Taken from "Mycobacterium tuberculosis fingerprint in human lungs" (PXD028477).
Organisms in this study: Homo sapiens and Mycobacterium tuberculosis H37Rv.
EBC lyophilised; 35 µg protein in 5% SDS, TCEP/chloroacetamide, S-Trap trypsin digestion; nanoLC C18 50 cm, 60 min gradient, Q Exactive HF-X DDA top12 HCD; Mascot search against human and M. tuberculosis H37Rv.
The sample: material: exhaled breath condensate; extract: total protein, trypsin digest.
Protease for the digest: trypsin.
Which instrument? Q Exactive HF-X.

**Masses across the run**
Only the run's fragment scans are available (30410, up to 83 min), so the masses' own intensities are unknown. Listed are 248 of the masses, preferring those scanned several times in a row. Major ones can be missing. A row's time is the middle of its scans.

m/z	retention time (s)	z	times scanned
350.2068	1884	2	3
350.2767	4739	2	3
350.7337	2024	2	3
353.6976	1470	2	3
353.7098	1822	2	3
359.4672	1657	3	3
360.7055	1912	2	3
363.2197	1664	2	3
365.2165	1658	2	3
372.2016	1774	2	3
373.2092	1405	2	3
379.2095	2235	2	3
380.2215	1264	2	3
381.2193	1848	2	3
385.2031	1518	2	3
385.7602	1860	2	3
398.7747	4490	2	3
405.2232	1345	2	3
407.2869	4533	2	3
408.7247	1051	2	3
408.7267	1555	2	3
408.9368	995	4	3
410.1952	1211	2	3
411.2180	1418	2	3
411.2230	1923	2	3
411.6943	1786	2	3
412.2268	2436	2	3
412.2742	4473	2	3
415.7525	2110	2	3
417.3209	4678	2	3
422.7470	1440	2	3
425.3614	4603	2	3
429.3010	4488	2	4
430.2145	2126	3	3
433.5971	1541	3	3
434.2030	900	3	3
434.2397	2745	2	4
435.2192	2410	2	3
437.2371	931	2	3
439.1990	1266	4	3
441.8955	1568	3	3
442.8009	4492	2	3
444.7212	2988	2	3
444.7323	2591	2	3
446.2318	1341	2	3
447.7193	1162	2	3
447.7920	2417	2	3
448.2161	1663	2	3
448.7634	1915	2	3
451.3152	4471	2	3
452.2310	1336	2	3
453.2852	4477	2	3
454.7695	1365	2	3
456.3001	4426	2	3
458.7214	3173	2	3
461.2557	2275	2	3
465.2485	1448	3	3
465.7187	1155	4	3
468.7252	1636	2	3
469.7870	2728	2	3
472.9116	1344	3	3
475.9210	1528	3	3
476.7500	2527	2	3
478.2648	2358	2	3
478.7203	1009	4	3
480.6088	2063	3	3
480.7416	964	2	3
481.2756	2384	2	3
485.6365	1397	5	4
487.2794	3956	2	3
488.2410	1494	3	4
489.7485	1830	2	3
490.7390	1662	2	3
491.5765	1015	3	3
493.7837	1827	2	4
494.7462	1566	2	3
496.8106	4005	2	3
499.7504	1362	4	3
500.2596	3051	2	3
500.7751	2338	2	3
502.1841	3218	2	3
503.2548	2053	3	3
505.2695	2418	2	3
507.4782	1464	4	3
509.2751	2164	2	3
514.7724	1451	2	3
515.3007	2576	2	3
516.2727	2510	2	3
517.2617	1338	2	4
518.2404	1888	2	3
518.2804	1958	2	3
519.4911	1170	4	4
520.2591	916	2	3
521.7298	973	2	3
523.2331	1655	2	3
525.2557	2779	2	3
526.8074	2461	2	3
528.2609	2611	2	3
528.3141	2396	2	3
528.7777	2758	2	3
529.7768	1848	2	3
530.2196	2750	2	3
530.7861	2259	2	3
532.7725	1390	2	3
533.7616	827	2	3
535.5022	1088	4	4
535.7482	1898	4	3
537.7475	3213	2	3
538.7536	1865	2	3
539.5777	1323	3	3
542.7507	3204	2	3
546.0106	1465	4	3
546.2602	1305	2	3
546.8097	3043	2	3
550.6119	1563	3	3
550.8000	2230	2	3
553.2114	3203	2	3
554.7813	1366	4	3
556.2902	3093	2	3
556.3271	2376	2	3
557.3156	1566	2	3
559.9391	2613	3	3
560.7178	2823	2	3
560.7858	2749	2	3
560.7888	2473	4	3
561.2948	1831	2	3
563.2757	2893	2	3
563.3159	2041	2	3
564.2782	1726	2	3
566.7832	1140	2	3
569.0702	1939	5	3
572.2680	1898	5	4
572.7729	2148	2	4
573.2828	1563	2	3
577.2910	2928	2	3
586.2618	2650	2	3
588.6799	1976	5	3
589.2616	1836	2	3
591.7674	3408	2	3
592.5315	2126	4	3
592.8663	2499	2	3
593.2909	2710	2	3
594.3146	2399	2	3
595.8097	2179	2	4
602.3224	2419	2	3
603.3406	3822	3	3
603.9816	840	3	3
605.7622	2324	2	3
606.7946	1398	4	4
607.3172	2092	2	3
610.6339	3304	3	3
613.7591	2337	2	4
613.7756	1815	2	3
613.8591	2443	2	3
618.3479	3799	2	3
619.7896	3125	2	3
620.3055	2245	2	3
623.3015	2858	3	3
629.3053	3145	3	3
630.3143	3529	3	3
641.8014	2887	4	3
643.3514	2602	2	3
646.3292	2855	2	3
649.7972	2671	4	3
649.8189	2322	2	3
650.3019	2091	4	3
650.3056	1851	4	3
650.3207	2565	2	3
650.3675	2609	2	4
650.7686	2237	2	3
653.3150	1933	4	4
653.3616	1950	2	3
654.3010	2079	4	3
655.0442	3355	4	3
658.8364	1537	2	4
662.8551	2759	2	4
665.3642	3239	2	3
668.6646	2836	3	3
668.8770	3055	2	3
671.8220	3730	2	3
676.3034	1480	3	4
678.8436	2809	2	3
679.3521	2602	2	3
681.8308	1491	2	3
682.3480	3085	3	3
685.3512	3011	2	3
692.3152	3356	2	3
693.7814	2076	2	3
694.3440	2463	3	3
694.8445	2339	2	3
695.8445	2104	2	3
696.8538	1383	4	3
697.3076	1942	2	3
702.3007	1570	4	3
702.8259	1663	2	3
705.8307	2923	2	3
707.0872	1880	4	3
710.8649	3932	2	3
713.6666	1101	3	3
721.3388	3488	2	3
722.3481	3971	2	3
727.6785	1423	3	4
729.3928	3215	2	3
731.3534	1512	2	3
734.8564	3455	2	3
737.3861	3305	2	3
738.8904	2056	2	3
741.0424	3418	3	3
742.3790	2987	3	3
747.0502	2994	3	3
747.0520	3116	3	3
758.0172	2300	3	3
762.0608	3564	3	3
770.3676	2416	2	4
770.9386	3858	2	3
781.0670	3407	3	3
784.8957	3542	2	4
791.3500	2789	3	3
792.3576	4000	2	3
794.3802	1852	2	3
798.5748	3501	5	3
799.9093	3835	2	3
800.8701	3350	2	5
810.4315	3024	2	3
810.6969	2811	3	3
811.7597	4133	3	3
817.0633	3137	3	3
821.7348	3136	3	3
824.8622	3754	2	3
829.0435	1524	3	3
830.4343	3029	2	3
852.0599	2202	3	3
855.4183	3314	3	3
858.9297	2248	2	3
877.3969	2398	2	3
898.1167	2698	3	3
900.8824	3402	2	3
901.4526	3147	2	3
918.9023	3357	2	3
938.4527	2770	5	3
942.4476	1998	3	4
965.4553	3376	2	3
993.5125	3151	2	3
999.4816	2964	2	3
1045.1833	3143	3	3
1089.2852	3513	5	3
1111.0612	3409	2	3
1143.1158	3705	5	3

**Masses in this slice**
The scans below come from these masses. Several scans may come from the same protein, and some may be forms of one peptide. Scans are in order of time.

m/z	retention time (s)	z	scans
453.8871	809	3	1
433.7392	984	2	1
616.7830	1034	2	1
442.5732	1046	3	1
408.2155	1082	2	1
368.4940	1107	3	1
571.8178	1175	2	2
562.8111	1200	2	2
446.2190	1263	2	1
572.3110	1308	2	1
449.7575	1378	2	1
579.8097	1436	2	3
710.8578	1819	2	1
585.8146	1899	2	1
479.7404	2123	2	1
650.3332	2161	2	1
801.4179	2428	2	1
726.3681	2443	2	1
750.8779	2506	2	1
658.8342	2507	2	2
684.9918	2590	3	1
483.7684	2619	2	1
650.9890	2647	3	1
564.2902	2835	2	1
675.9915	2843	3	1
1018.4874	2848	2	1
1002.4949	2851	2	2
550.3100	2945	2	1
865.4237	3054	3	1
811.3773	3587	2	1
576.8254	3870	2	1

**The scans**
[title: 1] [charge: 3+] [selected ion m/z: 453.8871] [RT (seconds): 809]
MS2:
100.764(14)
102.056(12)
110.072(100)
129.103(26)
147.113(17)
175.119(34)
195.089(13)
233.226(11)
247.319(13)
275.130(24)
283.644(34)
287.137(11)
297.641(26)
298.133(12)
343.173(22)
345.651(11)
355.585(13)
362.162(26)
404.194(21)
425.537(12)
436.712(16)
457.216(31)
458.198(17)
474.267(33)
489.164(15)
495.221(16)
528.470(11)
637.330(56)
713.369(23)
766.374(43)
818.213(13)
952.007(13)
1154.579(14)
Suggested sequence: RADNHEYAVER
Posterior probability: 90%
Next best: n/a
From: Lipase LIPE (lipE, A0A655BGQ6)
Assigned peaks: immonium E at 102.056, immonium H at 110.072, y1+ at 175.119, y2-NH3+ at 287.137, b5++ at 297.641, b3+ at 343.173, b6++ at 362.162, b4+ at 457.216, y4+ at 474.267, y5+ at 637.330, y6+ at 766.374

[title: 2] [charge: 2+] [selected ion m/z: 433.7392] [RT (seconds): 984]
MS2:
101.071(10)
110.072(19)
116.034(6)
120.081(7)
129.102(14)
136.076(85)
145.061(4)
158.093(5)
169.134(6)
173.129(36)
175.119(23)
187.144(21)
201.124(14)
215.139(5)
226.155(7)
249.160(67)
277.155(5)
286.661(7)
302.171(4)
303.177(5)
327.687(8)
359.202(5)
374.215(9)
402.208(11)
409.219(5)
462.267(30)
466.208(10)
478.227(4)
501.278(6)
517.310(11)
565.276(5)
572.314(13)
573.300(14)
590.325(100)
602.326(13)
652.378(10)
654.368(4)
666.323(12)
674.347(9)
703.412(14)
Suggested sequence: YIQSTVR
Posterior probability: 98%
Next best: n/a
From: Probable conserved Mce associated transmembrane protein (Rv0176, O07420)
Assigned peaks: immonium Q at 101.071, immonium Y at 136.076, y1-NH3+ at 158.093, internal TV-CO at 173.129, y1+ at 175.119, internal TV at 201.124, a2+ at 249.160, b2+ at 277.155, y5-H2O++ at 286.661, y4+ at 462.267, y5-H2O+ at 572.314, y5-NH3+ at 573.300, y5+ at 590.325, b6-H2O+ at 674.347, y6+ at 703.412

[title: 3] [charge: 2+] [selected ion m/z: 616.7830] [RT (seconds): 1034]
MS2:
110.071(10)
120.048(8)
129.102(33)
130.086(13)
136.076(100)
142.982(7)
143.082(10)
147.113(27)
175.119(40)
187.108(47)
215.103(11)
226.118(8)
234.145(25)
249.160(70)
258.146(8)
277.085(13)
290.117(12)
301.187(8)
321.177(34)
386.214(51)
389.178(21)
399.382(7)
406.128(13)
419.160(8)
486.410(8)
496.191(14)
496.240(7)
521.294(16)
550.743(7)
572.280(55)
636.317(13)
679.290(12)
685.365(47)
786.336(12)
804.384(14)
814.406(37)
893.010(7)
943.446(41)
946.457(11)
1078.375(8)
Suggested sequence: AAM[Oxidation]EELGEPNR
Posterior probability: 99%
Next best: n/a
From: Probable dehydrogenase/reductase (Rv0303, O07230)
Assigned peaks: b2+ at 143.082, y1+ at 175.119, b3-CH4SO+ at 226.118, b3+ at 290.117, y3+ at 386.214, internal M[Oxidation]EE at 406.128, b4+ at 419.160, y5+ at 572.280, y6+ at 685.365, y7+ at 814.406, y8+ at 943.446

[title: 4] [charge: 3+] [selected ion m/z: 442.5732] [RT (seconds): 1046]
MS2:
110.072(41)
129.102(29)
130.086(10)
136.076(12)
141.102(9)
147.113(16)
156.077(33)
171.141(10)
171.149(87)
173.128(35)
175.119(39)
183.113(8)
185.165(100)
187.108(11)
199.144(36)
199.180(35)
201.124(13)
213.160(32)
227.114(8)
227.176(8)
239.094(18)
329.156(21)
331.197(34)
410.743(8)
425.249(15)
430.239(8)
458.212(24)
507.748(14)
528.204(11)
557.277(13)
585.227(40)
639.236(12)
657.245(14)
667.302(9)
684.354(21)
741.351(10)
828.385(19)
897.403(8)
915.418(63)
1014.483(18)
Suggested sequence: IVVVSSGTHDPSK
Posterior probability: 99%
Next best: n/a
From: Probable dehydrogenase/reductase (Rv0303, O07230)
Assigned peaks: immonium H at 110.072, y1-H2O+ at 129.102, y1-NH3+ at 130.086, y1+ at 147.113, internal VV-CO at 171.149, a2+ at 185.165, internal VS at 187.108, internal VV at 199.144, b2+ at 213.160, y3+ at 331.197, y9++ at 458.212, y10++ at 507.748, y11++ at 557.277, y6-NH3+ at 667.302, y7+ at 741.351, y8+ at 828.385, y9-H2O+ at 897.403, y9+ at 915.418, y10+ at 1014.483

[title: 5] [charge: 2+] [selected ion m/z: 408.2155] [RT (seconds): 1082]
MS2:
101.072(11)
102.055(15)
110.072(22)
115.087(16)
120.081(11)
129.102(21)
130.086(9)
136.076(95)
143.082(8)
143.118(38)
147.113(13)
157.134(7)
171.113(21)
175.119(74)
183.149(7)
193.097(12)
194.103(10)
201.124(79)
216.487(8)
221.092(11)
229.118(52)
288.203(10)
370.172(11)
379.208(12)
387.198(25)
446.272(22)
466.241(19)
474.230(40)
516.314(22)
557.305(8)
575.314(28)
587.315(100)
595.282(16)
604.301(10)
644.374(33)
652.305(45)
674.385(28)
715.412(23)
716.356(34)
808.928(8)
Suggested sequence: VELSPDR
Posterior probability: 95%
Next best: n/a
From: Tetracenpmycin polyketide synthesis 8-o-methyltransferase (tcmO, A0A654ZTH5)
Assigned peaks: immonium E at 102.055, y1+ at 175.119, a2+ at 201.124, b2+ at 229.118, y3-NH3+ at 370.172, y3+ at 387.198, y4+ at 474.230, y5+ at 587.315, y6+ at 716.356

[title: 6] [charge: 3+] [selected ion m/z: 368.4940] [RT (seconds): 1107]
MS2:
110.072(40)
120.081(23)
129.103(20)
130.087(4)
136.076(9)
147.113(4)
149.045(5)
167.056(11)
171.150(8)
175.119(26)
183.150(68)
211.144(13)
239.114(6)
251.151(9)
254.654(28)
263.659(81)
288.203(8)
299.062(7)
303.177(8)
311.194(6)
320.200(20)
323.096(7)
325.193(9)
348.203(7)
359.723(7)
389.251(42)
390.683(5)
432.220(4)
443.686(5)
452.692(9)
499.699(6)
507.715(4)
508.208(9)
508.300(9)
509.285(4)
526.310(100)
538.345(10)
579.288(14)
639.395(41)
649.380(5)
Suggested sequence: no reliable match

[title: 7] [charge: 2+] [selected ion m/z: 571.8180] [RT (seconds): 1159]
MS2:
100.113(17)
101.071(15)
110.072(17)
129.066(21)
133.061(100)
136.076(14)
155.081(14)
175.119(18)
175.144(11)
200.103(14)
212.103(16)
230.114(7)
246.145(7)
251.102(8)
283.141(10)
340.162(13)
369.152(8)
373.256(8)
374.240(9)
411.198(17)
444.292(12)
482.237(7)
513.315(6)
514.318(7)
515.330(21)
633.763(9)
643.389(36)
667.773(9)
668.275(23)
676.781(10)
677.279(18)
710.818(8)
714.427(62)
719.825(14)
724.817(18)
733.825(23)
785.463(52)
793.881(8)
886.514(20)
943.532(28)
Suggested sequence: GAAGTAAQAAVVR
Posterior probability: 99%
Next best: n/a
From: ESAT-6-like protein EsxB (esxB, P9WNK5)
Assigned peaks: a2+ at 101.071, b2+ at 129.066, y1+ at 175.119, b3+ at 200.103, internal AGT-H2O at 212.103, internal AGT at 230.114, b5-H2O+ at 340.162, y3+ at 373.256, b6-H2O+ at 411.198, y4+ at 444.292, b7-H2O+ at 482.237, y5+ at 515.330, y6+ at 643.389, y7+ at 714.427, y8+ at 785.463, y9+ at 886.514, y10+ at 943.532

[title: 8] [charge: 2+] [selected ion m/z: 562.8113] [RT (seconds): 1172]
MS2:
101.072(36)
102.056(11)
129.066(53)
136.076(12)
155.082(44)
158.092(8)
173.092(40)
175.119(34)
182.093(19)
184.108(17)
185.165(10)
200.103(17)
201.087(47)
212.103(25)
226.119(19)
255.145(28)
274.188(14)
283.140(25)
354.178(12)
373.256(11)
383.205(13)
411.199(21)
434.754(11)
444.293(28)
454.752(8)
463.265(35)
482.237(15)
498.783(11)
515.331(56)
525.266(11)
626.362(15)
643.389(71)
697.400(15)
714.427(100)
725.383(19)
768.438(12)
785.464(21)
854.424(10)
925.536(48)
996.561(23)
Relative to scan 7, this peptide measures about 18.01 Da lighter. Recurring here: scan 7's b3+, y1+, y3+, y4+, y5+, y6+, y7+ and y8+.
Suggested sequence: GAAGT[Dehydrated]AAQAAVVR
Posterior probability: 90%
Next best: n/a
From: ESAT-6-like protein EsxB (esxB, P9WNK5)
Assigned peaks: a2+ at 101.072, b2+ at 129.066, internal T[Dehydrated]A at 155.082, y1-NH3+ at 158.092, y1+ at 175.119, b3-H2O+ at 182.093, b3+ at 200.103, internal AGT[Dehydrated] at 212.103, internal T[Dehydrated]AA at 226.119, y2+ at 274.188, internal AAGT[Dehydrated] at 283.140, internal T[Dehydrated]AAQ at 354.178, y3+ at 373.256, a6+ at 383.205, b6+ at 411.199, y9++ at 434.754, y4+ at 444.293, y10-NH3++ at 454.752, y10++ at 463.265, b7+ at 482.237, y11++ at 498.783, y5+ at 515.331, y6-NH3+ at 626.362, y6+ at 643.389, y7-NH3+ at 697.400, y7+ at 714.427, y8-NH3+ at 768.438, y8+ at 785.464, y11+ at 996.561

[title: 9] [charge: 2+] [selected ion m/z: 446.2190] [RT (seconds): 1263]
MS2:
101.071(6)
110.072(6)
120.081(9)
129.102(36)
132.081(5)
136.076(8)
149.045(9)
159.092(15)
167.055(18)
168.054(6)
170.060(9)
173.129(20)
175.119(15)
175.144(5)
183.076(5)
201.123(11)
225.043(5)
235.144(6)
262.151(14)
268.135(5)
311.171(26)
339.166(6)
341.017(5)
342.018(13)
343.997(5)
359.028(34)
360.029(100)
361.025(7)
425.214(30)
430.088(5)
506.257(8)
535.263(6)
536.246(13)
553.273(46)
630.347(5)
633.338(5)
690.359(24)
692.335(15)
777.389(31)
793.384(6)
Suggested sequence: [Gln->pyro-Glu]-QAGVQYSR
Posterior probability: 99%
Next best: n/a
From: ESAT-6-like protein EsxB (esxB, P9WNK5)
Assigned peaks: immonium Q at 101.071, immonium Y at 136.076, y1+ at 175.119, b2+ at 183.076, y2+ at 262.151, y4-H2O++ at 268.135, a4+ at 311.171, b4+ at 339.166, y3+ at 425.214, y4-H2O+ at 535.263, y4-NH3+ at 536.246, y4+ at 553.273, y6-NH3+ at 692.335

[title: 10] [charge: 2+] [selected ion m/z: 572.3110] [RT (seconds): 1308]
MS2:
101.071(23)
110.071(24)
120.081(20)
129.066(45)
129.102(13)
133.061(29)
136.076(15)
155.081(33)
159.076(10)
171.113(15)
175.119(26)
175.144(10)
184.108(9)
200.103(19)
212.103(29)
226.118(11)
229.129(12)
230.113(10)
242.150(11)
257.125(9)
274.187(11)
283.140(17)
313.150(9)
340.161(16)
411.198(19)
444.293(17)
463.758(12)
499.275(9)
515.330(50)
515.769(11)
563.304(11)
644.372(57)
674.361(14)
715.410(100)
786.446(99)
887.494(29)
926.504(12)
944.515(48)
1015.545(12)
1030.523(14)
Relative to scan 7, the neutral mass is about 0.99 Da heavier. Shared peaks include that scan's b2+, b3+, y1+, y4+ and y5+. Shifted by that mass: that scan's y6+ to 644.372, y7+ to 715.410, y8+ to 786.446, y9+ to 887.494, y10+ to 944.515.
Suggested sequence: GAAGTAAQ[Deamidated]AAVVR
Posterior probability: 99%
Next best: n/a
From: ESAT-6-like protein EsxB (esxB, P9WNK5)
Assigned peaks: a2+ at 101.071, b2+ at 129.066, internal GT at 159.076, internal AV at 171.113, y1+ at 175.119, b3+ at 200.103, internal AGT-H2O at 212.103, a4+ at 229.129, internal AGT at 230.113, internal AAV at 242.150, b4+ at 257.125, y2+ at 274.187, b5-H2O+ at 340.161, b6-H2O+ at 411.198, y4+ at 444.293, y10-H2O++ at 463.758, y11-H2O++ at 499.275, y5+ at 515.330, prec-H2O++ at 563.304, y6+ at 644.372, y7+ at 715.410, y8+ at 786.446, y9+ at 887.494, y10-H2O+ at 926.504, y10+ at 944.515, y11+ at 1015.545

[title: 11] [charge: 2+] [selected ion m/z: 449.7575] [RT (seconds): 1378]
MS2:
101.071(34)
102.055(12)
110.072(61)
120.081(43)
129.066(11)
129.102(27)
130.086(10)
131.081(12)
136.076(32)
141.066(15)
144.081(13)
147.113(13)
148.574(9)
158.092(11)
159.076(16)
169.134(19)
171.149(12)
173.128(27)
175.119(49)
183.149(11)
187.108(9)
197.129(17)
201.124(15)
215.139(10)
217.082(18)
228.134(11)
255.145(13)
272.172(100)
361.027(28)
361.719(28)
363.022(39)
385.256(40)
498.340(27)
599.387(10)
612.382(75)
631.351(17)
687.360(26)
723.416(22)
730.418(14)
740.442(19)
Suggested sequence: ASQNLIPR
Posterior probability: 99%
Next best: n/a
From: Uncharacterized HTH-type transcriptional regulator Rv0043c (Rv0043c, P9WMG9)
Assigned peaks: immonium Q at 101.071, a2+ at 131.081, b2-H2O+ at 141.066, y1-NH3+ at 158.092, b2+ at 159.076, y1+ at 175.119, internal NL at 228.134, y2-NH3+ at 255.145, y2+ at 272.172, y3+ at 385.256, y4+ at 498.340, y5+ at 612.382, y6-NH3+ at 723.416, y6+ at 740.442

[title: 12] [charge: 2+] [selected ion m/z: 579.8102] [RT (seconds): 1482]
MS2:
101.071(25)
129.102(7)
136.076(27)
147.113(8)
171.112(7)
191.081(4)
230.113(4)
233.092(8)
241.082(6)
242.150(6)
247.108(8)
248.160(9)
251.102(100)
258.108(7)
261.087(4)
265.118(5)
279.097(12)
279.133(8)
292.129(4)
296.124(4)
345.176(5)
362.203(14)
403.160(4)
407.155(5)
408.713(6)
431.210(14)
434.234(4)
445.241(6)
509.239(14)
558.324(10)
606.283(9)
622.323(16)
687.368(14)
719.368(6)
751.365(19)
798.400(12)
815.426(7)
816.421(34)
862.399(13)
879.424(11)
Suggested sequence: LGATPIGDATSR
Posterior probability: 99%
Next best: n/a
From: Probable membrane glycine and proline rich protein (Rv1097c, O53445)
Assigned peaks: b2+ at 171.112, b3+ at 242.150, y8++ at 408.713, y4+ at 434.234, y6+ at 606.283, y7+ at 719.368, y8-H2O+ at 798.400, y8+ at 816.421

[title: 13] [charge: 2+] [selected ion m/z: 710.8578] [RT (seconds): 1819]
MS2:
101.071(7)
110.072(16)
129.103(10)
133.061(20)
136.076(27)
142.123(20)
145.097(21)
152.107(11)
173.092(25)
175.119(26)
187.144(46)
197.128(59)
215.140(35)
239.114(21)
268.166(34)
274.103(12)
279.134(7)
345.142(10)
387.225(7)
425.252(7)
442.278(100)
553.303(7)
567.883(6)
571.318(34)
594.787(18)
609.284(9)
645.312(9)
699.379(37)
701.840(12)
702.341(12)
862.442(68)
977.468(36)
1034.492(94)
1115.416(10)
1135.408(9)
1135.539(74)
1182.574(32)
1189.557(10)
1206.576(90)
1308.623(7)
Suggested sequence: LTATGDYQEPGLR
Posterior probability: 99%
Next best: n/a
From: Peroxynitrite isomerase 2 (Rv0813c, P9WFG9)
Assigned peaks: immonium Q at 101.071, immonium Y at 136.076, internal TA-CO at 145.097, internal TA at 173.092, y1+ at 175.119, a2+ at 187.144, b2-H2O+ at 197.128, b2+ at 215.140, b3-H2O+ at 268.166, internal TGD at 274.103, internal ATGD at 345.142, b4+ at 387.225, y4-NH3+ at 425.252, y4+ at 442.278, y5+ at 571.318, y11-H2O++ at 594.787, y12-H2O++ at 645.312, y6+ at 699.379, prec-NH3++ at 702.341, y7+ at 862.442, y8+ at 977.468, y9+ at 1034.492, y10+ at 1135.539, y11-NH3+ at 1189.557, y11+ at 1206.576

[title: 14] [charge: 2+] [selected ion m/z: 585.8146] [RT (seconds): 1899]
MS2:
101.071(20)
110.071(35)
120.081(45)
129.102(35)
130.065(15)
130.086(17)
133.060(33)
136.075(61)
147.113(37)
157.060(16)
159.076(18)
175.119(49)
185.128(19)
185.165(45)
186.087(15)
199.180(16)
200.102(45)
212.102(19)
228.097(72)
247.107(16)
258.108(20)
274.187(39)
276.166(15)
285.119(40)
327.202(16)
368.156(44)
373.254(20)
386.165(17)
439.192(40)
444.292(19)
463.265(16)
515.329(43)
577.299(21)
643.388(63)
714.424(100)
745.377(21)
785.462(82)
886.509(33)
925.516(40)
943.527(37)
Against scan 7, this peptide measures about 27.99 Da heavier. Shared peaks include that scan's y3+, y4+, y5+, y6+, y7+, y8+, y9+ and y10+. Moved by the same mass: scan 7's b2+ to 157.060, b3+ to 228.097.
Suggested sequence: [Formyl]-GAAGTAAQAAVVR
Posterior probability: 90%
Next best: n/a
From: ESAT-6-like protein EsxB (esxB, P9WNK5)
Assigned peaks: immonium Q at 101.071, b2+ at 157.060, internal GT at 159.076, y1+ at 175.119, a3+ at 200.102, b3+ at 228.097, y2+ at 274.187, b4+ at 285.119, b5-H2O+ at 368.156, y3+ at 373.254, b5+ at 386.165, b6-H2O+ at 439.192, y4+ at 444.292, y10-H2O++ at 463.265, y5+ at 515.329, prec-NH3++ at 577.299, y6+ at 643.388, y7+ at 714.424, y8+ at 785.462, y9+ at 886.509, y10-H2O+ at 925.516, y10+ at 943.527

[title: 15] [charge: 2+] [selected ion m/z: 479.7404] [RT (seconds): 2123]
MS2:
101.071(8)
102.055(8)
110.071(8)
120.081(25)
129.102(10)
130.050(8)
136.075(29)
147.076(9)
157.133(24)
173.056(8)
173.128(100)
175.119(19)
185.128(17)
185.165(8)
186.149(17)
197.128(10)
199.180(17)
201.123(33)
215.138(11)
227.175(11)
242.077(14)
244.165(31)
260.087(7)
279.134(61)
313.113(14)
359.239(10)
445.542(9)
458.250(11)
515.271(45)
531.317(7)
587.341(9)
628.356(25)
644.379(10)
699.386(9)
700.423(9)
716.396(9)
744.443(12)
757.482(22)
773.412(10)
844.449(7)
Suggested sequence: DGSAIGPWR
Posterior probability: 99%
Next best: n/a
From: Probable conserved Mce associated transmembrane protein (Rv0176, O07420)
Assigned peaks: b2+ at 173.056, y1+ at 175.119, b3-H2O+ at 242.077, b3+ at 260.087, b4-H2O+ at 313.113, y3+ at 458.250, y4+ at 515.271, y5+ at 628.356, y6+ at 699.386

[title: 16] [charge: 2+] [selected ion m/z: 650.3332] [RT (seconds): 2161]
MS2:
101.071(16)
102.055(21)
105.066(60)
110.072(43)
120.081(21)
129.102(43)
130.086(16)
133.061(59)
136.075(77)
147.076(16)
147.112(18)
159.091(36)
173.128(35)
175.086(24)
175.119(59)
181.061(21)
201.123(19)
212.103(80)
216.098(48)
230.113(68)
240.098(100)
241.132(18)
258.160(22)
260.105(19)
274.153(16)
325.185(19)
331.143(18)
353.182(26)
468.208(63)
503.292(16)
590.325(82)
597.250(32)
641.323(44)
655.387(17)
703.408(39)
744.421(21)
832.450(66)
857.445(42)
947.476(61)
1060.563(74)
Suggested sequence: QE[Dehydrated]LDEISTNIR
Posterior probability: 90%
Next best: n/a
From: ESAT-6-like protein EsxB (esxB, P9WNK5)
Assigned peaks: a1+ at 101.071, immonium E at 102.055, internal IS-CO at 173.128, y1+ at 175.119, internal IS at 201.123, a2+ at 212.103, internal TN at 216.098, b2+ at 240.098, a3+ at 325.185, b3+ at 353.182, b4+ at 468.208, y4+ at 503.292, y5+ at 590.325, b5+ at 597.250, prec-H2O++ at 641.323, y6+ at 703.408, y7+ at 832.450, y8+ at 947.476, y9+ at 1060.563

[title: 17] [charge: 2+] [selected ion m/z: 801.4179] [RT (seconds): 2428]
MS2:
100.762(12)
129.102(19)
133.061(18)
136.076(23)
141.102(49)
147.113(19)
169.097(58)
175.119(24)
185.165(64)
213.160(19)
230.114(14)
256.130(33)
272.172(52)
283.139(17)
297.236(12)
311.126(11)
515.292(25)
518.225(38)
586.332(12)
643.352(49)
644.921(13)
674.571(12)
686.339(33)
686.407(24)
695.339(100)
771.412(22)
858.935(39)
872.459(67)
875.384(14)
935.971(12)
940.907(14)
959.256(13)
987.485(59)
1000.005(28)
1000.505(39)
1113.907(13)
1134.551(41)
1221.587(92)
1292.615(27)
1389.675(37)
Suggested sequence: VLPASFDTQGAGSVPR
Posterior probability: 99%
Next best: n/a
From: Putative diacyglycerol O-acyltransferase Rv2484c (Rv2484c, P9WKB3)
Assigned peaks: internal PA-CO at 141.102, internal PA at 169.097, y1+ at 175.119, a2+ at 185.165, b2+ at 213.160, internal TQ at 230.114, internal PAS at 256.130, y2+ at 272.172, y5+ at 515.292, internal PASFD at 518.225, y6+ at 586.332, y7+ at 643.352, y14-H2O++ at 686.339, y14++ at 695.339, y8+ at 771.412, y9+ at 872.459, y10+ at 987.485, y11+ at 1134.551, y12+ at 1221.587, y13+ at 1292.615, y14+ at 1389.675

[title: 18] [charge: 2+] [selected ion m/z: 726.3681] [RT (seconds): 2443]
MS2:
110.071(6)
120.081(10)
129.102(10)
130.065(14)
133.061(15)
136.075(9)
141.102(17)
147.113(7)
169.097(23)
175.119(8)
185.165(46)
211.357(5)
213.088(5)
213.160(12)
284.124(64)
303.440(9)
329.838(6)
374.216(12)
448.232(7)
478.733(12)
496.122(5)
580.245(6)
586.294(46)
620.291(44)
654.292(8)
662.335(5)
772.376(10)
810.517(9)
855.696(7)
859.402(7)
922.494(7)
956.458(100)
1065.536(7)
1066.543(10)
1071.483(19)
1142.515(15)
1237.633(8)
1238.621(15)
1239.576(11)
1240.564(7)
Suggested sequence: LVPADPSWPDQAR
Posterior probability: 99%
Next best: n/a
From: Dephospho-CoA kinase (coaE, P9WPA3)
Assigned peaks: internal PA-CO at 141.102, internal PA at 169.097, y1+ at 175.119, a2+ at 185.165, internal DP at 213.088, b2+ at 213.160, internal PAD at 284.124, y3+ at 374.216, y8++ at 478.733, y5+ at 586.294, y11++ at 620.291, internal PADPSW at 654.292, y6+ at 772.376, y7+ at 859.402, y8+ at 956.458, y9+ at 1071.483, y10+ at 1142.515, y11+ at 1239.576

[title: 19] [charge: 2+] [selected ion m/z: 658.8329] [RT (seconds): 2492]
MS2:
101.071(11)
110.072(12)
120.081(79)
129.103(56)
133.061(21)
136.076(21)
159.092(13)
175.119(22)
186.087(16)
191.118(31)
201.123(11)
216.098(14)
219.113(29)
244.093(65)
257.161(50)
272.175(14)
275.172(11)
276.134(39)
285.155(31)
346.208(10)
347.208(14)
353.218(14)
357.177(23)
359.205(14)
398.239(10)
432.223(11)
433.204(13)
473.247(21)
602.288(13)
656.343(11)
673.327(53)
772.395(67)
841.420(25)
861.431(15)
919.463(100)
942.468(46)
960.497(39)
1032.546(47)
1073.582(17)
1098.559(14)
Suggested sequence: FAGVTGQYFAGAK
Posterior probability: 99%
Next best: n/a
From: Probable dehydrogenase/reductase (Rv0303, O07230)
Assigned peaks: immonium Q at 101.071, immonium F at 120.081, y1-H2O+ at 129.103, immonium Y at 136.076, a2+ at 191.118, y2-NH3+ at 201.123, b2+ at 219.113, y3-H2O+ at 257.161, y3+ at 275.172, b3+ at 276.134, y4+ at 346.208, y6+ at 656.343, y8+ at 841.420, y9+ at 942.468, y11+ at 1098.559

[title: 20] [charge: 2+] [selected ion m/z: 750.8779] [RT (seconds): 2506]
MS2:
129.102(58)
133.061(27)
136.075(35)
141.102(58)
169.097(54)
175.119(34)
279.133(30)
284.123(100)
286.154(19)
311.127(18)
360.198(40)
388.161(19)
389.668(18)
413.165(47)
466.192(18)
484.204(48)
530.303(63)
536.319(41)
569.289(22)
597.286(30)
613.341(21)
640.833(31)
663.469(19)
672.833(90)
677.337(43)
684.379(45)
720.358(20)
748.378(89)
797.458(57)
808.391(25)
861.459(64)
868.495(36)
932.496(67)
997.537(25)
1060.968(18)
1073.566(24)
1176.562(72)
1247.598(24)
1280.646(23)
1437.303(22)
Suggested sequence: GVPADEALAM[Oxidation]GLANR
Posterior probability: 99%
Next best: n/a
From: Probable enoyl-CoA hydratase EchA5 (Enoyl hydrase) (Unsaturated acyl-CoA hydratase) (Crotonase) (echA5, I6Y4E8)
Assigned peaks: a2+ at 129.102, internal PA-CO at 141.102, internal PA at 169.097, y1+ at 175.119, internal PAD at 284.123, y3+ at 360.198, internal PADE at 413.165, internal PADEA at 484.204, y5+ at 530.303, internal PADEAL at 597.286, y6-CH4SO+ at 613.341, y13-CH4SO++ at 640.833, y13++ at 672.833, y6+ at 677.337, y7-CH4SO+ at 684.379, y7+ at 748.378, y8-CH4SO+ at 797.458, y8+ at 861.459, y9-CH4SO+ at 868.495, y9+ at 932.496, y10-CH4SO+ at 997.537, y11+ at 1176.562, y12+ at 1247.598

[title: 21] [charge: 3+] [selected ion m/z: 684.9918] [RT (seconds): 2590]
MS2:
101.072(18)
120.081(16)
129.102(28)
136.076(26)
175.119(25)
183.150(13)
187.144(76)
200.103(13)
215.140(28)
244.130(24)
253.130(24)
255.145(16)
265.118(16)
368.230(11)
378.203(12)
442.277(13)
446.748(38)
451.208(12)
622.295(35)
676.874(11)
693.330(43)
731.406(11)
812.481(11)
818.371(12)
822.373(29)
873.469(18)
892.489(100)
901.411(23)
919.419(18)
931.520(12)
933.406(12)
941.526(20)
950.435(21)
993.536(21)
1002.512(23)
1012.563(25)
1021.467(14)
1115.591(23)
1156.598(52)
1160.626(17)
Suggested sequence: AEMKTDAATLAQEAGNFER
Posterior probability: 90%
Next best: n/a
From: ESAT-6-like protein EsxB (esxB, P9WNK5)
Assigned peaks: immonium Q at 101.072, immonium F at 120.081, y1+ at 175.119, internal AAT at 244.130, b9-H2O++ at 451.208, y5+ at 622.295, y6+ at 693.330, b8+ at 818.371, y7+ at 822.373, b9-H2O+ at 901.411, b9+ at 919.419, y8-NH3+ at 933.406, y8+ at 950.435, y9+ at 1021.467

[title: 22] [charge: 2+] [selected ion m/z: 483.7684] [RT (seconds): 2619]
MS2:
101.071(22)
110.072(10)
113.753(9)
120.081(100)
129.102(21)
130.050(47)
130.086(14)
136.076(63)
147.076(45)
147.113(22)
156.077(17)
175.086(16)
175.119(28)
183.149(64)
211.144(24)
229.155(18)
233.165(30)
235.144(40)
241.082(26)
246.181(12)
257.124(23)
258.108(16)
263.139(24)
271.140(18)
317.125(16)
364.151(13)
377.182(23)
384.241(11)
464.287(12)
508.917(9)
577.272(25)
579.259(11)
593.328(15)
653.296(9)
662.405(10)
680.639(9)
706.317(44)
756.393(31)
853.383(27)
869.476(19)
Suggested sequence: PLYEAFVK
Posterior probability: 99%
Next best: n/a
From: UDP-galactopyranose mutase (glf, P9WIQ1)
Assigned peaks: immonium F at 120.081, y1-H2O+ at 129.102, y1-NH3+ at 130.086, immonium Y at 136.076, y1+ at 147.113, a2+ at 183.149, b2+ at 211.144, y2-NH3+ at 229.155, y2+ at 246.181, internal YEA at 364.151, y4+ at 464.287, y5+ at 593.328, y6+ at 756.393, y7+ at 869.476

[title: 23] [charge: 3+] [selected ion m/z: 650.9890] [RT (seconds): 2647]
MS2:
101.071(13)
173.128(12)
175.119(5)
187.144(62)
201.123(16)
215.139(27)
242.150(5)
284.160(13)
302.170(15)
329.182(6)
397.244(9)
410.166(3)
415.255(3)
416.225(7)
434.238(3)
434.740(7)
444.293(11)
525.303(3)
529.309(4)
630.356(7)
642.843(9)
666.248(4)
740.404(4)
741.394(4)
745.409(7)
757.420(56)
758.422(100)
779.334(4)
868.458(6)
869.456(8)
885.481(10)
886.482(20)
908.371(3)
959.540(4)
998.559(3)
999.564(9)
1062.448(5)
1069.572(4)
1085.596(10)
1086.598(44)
Suggested sequence: NHSPDDIEATIQTISPGR
Posterior probability: 90%
Next best: n/a
From: Putative fatty-acid--CoA ligase fadD25 (fadD25, P9WQ45)
Assigned peaks: immonium Q at 101.071, y1+ at 175.119, y4+ at 416.225, y5+ at 529.309, y6+ at 630.356, b6+ at 666.248, y7-H2O+ at 740.404, y7-NH3+ at 741.394, y7+ at 758.422, b7+ at 779.334, b8+ at 908.371, b10-H2O+ at 1062.448
Further peaks fit a co-eluting peptide: TISLQPTDGLVR, 2+, precursor 650.37. Ions: b2+ at 215.139, b3+ at 302.170, b4+ at 415.255, y4+ at 444.293, y7+ at 757.420, y8+ at 885.481, y9+ at 998.559, y10+ at 1085.596

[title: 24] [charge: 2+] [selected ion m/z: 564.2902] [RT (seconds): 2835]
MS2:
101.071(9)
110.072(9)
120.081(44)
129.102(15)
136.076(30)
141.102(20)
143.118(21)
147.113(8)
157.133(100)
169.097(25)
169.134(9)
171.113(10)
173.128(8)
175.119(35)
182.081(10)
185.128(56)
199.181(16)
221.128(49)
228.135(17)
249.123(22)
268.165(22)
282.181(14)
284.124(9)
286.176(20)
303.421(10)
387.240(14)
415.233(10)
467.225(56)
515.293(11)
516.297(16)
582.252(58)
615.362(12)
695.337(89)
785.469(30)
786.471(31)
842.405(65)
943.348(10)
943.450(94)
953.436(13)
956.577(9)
Suggested sequence: ALTFIDYER
Posterior probability: 99%
Next best: n/a
From: Putative fatty-acid--CoA ligase fadD25 (fadD25, P9WQ45)
Assigned peaks: immonium F at 120.081, immonium Y at 136.076, a2+ at 157.133, y1+ at 175.119, b2+ at 185.128, internal TF-CO at 221.128, internal TF at 249.123, b3-H2O+ at 268.165, b3+ at 286.176, b4-H2O+ at 415.233, y3+ at 467.225, y4+ at 582.252, y5+ at 695.337, y6+ at 842.405, y7+ at 943.450

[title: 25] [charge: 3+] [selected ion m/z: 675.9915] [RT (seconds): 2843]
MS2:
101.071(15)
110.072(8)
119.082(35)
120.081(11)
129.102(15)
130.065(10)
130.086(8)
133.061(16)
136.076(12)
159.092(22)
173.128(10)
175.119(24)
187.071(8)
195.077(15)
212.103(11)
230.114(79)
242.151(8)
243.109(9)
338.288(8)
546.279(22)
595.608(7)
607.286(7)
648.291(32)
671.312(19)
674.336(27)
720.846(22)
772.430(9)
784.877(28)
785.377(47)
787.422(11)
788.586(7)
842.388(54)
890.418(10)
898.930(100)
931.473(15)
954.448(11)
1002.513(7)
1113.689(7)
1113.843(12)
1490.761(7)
Suggested sequence: TQIDQVESTAGSLQGQWR with a sodium ion in place of a proton (+21.982 Da) (unlocalised)
Posterior probability: 90%
Next best: n/a
From: ESAT-6-like protein EsxB (esxB, P9WNK5)
Assigned peaks: immonium Q at 101.071, immonium W at 159.092, y1+ at 175.119, b2-H2O+ at 212.103, b2+ at 230.114, internal QI at 242.151, y4+ at 546.279, y12++ at 671.312, y5+ at 674.336, y13++ at 720.846, y14++ at 784.877, y14++ isotope at 785.377, y6+ at 787.422, y15++ at 842.388, y16-NH3++ at 890.418, y16++ at 898.930, y8+ at 931.473, y17-NH3++ at 954.448, y9+ at 1002.513

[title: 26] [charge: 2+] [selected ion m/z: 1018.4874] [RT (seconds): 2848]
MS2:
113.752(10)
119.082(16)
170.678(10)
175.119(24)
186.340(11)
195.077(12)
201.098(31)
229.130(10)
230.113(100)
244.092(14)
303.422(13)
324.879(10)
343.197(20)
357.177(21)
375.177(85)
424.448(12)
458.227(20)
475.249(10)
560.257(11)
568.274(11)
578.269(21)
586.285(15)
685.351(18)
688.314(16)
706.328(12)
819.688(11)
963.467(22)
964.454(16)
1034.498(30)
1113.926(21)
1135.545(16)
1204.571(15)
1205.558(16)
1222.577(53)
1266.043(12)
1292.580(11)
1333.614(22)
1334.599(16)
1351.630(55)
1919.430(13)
Suggested sequence: TQIDQVESTAGSLQGQW[Dioxidation]R
Posterior probability: 85%
Next best: n/a
From: ESAT-6-like protein EsxB (esxB, P9WNK5)
Assigned peaks: y1+ at 175.119, b2+ at 230.113, internal DQ at 244.092, b3+ at 343.197, internal QID at 357.177, y2-H2O+ at 375.177, b4+ at 458.227, y4-H2O+ at 560.257, y10++ at 568.274, y4+ at 578.269, b5+ at 586.285, b6+ at 685.351, y5+ at 706.328, y8+ at 963.467, y9+ at 1034.498, y10+ at 1135.545, y11-H2O+ at 1204.571, y11-NH3+ at 1205.558, y11+ at 1222.577, y12-H2O+ at 1333.614, y12-NH3+ at 1334.599, y12+ at 1351.630

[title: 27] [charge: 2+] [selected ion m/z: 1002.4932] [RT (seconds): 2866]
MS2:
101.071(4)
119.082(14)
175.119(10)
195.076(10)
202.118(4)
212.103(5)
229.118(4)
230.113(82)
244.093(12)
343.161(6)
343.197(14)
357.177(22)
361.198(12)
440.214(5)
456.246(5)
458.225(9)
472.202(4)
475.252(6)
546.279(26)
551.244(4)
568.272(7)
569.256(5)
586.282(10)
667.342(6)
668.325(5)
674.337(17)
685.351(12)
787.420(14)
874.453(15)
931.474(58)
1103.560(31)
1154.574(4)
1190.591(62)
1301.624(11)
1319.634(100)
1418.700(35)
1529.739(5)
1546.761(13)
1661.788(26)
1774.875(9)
Compared with scan 25, the neutral mass is about 21.98 Da lighter. Shared peaks include scan 25's b2+, y1+, y4+, y5+, y6+ and y8+.
Suggested sequence: TQIDQVESTAGSLQGQWR
Posterior probability: 99%
Next best: n/a
From: ESAT-6-like protein EsxB (esxB, P9WNK5)
Assigned peaks: immonium Q at 101.071, y1+ at 175.119, a2+ at 202.118, b2-H2O+ at 212.103, internal ID at 229.118, b2+ at 230.113, internal DQ at 244.093, internal DQV at 343.161, b3+ at 343.197, internal QID at 357.177, y2+ at 361.198, b4-H2O+ at 440.214, internal IDQV at 456.246, b4+ at 458.225, internal DQVE at 472.202, y4+ at 546.279, b5-H2O+ at 568.272, b5-NH3+ at 569.256, b5+ at 586.282, b6-H2O+ at 667.342, b6-NH3+ at 668.325, y5+ at 674.337, b6+ at 685.351, y6+ at 787.420, y7+ at 874.453, y8+ at 931.474, y10+ at 1103.560, y11+ at 1190.591, y12-H2O+ at 1301.624, y12+ at 1319.634, y13+ at 1418.700, y14-NH3+ at 1529.739, y14+ at 1546.761, y15+ at 1661.788, y16+ at 1774.875

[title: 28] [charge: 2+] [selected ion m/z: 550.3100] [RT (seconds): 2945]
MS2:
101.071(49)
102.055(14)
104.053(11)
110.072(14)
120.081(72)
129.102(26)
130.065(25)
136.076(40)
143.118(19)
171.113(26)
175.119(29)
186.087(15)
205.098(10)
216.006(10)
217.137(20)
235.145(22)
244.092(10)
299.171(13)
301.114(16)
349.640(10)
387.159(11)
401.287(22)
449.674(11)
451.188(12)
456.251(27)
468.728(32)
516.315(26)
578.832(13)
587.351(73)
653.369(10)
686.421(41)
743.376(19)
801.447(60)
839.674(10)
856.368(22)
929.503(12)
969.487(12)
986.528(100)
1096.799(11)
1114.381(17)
Suggested sequence: IGQDVADLLR
Posterior probability: 99%
Next best: n/a
From: Mce-family protein Mce4F (mce4F, I6YC95)
Assigned peaks: immonium Q at 101.071, a2+ at 143.118, b2+ at 171.113, y1+ at 175.119, internal GQ at 186.087, internal QD at 244.092, b3+ at 299.171, internal GQD at 301.114, y3+ at 401.287, y8-H2O++ at 456.251, y4+ at 516.315, y5+ at 587.351, y6+ at 686.421, y7+ at 801.447, y8+ at 929.503, y9+ at 986.528

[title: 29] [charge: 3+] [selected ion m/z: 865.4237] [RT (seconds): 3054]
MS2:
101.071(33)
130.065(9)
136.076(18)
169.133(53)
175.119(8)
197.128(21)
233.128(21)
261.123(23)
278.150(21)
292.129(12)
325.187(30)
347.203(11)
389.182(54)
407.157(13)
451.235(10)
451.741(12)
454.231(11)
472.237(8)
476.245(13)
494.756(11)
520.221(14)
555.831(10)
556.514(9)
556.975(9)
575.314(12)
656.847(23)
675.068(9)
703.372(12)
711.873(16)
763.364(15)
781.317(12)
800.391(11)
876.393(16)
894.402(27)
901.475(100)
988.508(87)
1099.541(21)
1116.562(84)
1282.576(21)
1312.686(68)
Suggested sequence: IGSVDYQMPYQPVQSPTQVEATR
Posterior probability: 99%
Next best: n/a
From: Putative lipoprotein LppO (lppO, P9WK71)
Assigned peaks: immonium Q at 101.071, immonium Y at 136.076, internal PV-CO at 169.133, y1+ at 175.119, internal PV at 197.128, internal PY-CO at 233.128, internal PY at 261.123, internal YQ at 292.129, internal QPV at 325.187, y3+ at 347.203, internal PYQ at 389.182, internal DYQ at 407.157, y8++ at 451.235, y8++ isotope at 451.741, b5-H2O+ at 454.231, b5+ at 472.237, y4+ at 476.245, y9++ at 494.756, internal YQMP at 520.221, y5+ at 575.314, y12++ at 656.847, y6+ at 703.372, y13-H2O++ at 711.873, b7+ at 763.364, b8-H2O+ at 876.393, b8+ at 894.402, y8+ at 901.475, y9+ at 988.508, y10-NH3+ at 1099.541, y10+ at 1116.562, b11+ at 1282.576, y12+ at 1312.686

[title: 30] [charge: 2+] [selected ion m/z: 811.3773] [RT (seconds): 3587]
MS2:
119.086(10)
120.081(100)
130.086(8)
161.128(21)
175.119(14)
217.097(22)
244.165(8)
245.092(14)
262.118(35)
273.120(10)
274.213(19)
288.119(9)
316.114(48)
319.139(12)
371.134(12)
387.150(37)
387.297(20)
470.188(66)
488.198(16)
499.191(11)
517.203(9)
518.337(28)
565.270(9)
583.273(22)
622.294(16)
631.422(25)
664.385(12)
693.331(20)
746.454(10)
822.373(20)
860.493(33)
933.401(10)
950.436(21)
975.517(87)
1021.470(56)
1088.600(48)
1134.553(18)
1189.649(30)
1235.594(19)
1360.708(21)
Relative to scan 21, the neutral mass is about 431.21 Da lighter. The peaks in common include scan 21's y1+, y5+, y6+, y7+, y8+ and y9+. Moved by the same mass: scan 21's b8+ to 387.150 (b4+ here), b9+ to 488.198 (b5+ here).
Suggested sequence: [Formyl]-TDAATLAQEAGNFER
Posterior probability: 90%
Next best: n/a
From: ESAT-6-like protein EsxB (esxB, P9WNK5)
Assigned peaks: immonium F at 120.081, y1+ at 175.119, internal NF at 262.118, a3+ at 288.119, b3+ at 316.114, internal GNF at 319.139, b4+ at 387.150, b5-H2O+ at 470.188, b5+ at 488.198, y4+ at 565.270, b6-H2O+ at 583.273, y5+ at 622.294, y6+ at 693.331, y7+ at 822.373, y8-NH3+ at 933.401, y8+ at 950.436, y9+ at 1021.470, y10+ at 1134.553, y11+ at 1235.594

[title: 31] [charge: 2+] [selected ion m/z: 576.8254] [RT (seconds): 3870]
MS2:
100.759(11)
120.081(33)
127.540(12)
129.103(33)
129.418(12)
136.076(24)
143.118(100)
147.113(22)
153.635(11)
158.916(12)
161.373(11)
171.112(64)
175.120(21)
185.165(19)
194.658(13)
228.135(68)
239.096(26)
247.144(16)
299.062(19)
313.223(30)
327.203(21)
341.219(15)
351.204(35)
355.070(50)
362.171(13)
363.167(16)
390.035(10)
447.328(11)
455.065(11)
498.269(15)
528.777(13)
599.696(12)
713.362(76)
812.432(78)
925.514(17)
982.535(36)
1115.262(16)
Suggested sequence: GLGLVSQFFGK
Posterior probability: 99%
Next best: n/a
From: UDP-galactopyranose mutase (glf, P9WIQ1)
Assigned peaks: immonium F at 120.081, y1-H2O+ at 129.103, a2+ at 143.118, y1+ at 147.113, b2+ at 171.112, b3+ at 228.135, a4+ at 313.223, b4+ at 341.219, y3+ at 351.204, internal SQF at 363.167, y4+ at 498.269, y6+ at 713.362, y7+ at 812.432, y8+ at 925.514, y9+ at 982.535

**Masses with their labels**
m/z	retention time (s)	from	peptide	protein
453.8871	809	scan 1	RADNHEYAVER	lipE
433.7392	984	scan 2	YIQSTVR	Probable conserved Mce associated transmembrane protein (O07420)
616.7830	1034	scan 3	AAM[Oxidation]EELGEPNR	Probable dehydrogenase/reductase (O07230)
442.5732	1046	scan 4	IVVVSSGTHDPSK	Probable dehydrogenase/reductase (O07230)
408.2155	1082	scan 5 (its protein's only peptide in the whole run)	VELSPDR	tcmO (rests on one peptide)
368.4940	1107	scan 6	unknown	-
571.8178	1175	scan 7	GAAGTAAQAAVVR	esxB
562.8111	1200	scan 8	GAAGT[Dehydrated]AAQAAVVR	esxB
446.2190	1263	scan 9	[Gln->pyro-Glu]-QAGVQYSR	esxB
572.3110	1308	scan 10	GAAGTAAQ[Deamidated]AAVVR	esxB
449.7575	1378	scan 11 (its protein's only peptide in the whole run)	ASQNLIPR	Rv0043c (rests on one peptide)
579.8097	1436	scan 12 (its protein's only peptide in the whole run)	LGATPIGDATSR	Probable membrane glycine and proline rich protein (O53445) (rests on one peptide)
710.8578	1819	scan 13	LTATGDYQEPGLR	Rv0813c
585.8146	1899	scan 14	[Formyl]-GAAGTAAQAAVVR	esxB
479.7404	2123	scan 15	DGSAIGPWR	Probable conserved Mce associated transmembrane protein (O07420)
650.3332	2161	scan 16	QE[Dehydrated]LDEISTNIR	esxB
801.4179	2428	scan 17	VLPASFDTQGAGSVPR	Rv2484c
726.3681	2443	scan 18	LVPADPSWPDQAR	coaE
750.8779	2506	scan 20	GVPADEALAM[Oxidation]GLANR	echA5
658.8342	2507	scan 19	FAGVTGQYFAGAK	Probable dehydrogenase/reductase (O07230)
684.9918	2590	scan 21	AEMKTDAATLAQEAGNFER	esxB
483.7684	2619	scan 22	PLYEAFVK	glf
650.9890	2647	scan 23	NHSPDDIEATIQTISPGR	fadD25
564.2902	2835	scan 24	ALTFIDYER	fadD25
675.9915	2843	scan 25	TQIDQVESTAGSLQGQWR with a sodium ion in place of a proton (+21.982 Da); the site is not settled	esxB
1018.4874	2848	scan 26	TQIDQVESTAGSLQGQW[Dioxidation]R	esxB
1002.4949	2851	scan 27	TQIDQVESTAGSLQGQWR	esxB
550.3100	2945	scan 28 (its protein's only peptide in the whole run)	IGQDVADLLR	mce4F (rests on one peptide)
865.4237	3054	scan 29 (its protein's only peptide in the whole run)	IGSVDYQMPYQPVQSPTQVEATR	lppO (rests on one peptide)
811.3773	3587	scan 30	[Formyl]-TDAATLAQEAGNFER	esxB
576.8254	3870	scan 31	GLGLVSQFFGK	glf

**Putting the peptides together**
- Scans 2 and 15: 2 peptides of Probable conserved Mce associated transmembrane protein (Rv0176, O07420). These scans cover residues 100-108 and 288-294 of its 322 residues.
- Scans 3, 4 and 19: 3 peptides of Probable dehydrogenase/reductase (Rv0303, O07230). These scans cover residues 44-54, 133-145 and 261-273 of its 302 residues.
- Scans 7, 8, 9, 10, 14, 16, 21, 25, 26, 27 and 30: 6 peptides of ESAT-6-like protein EsxB (esxB, P9WNK5). These scans cover residues 2-20, 27-57 and 67-85 of its 100 residues.
- Scans 22 and 31: 2 peptides of UDP-galactopyranose mutase (glf, P9WIQ1). These scans cover residues 105-115 and 152-159 of its 399 residues.
- Scans 23 and 24: 2 peptides of Putative fatty-acid--CoA ligase fadD25 (fadD25, P9WQ45). These scans cover residues 24-32 and 475-492 of its 583 residues.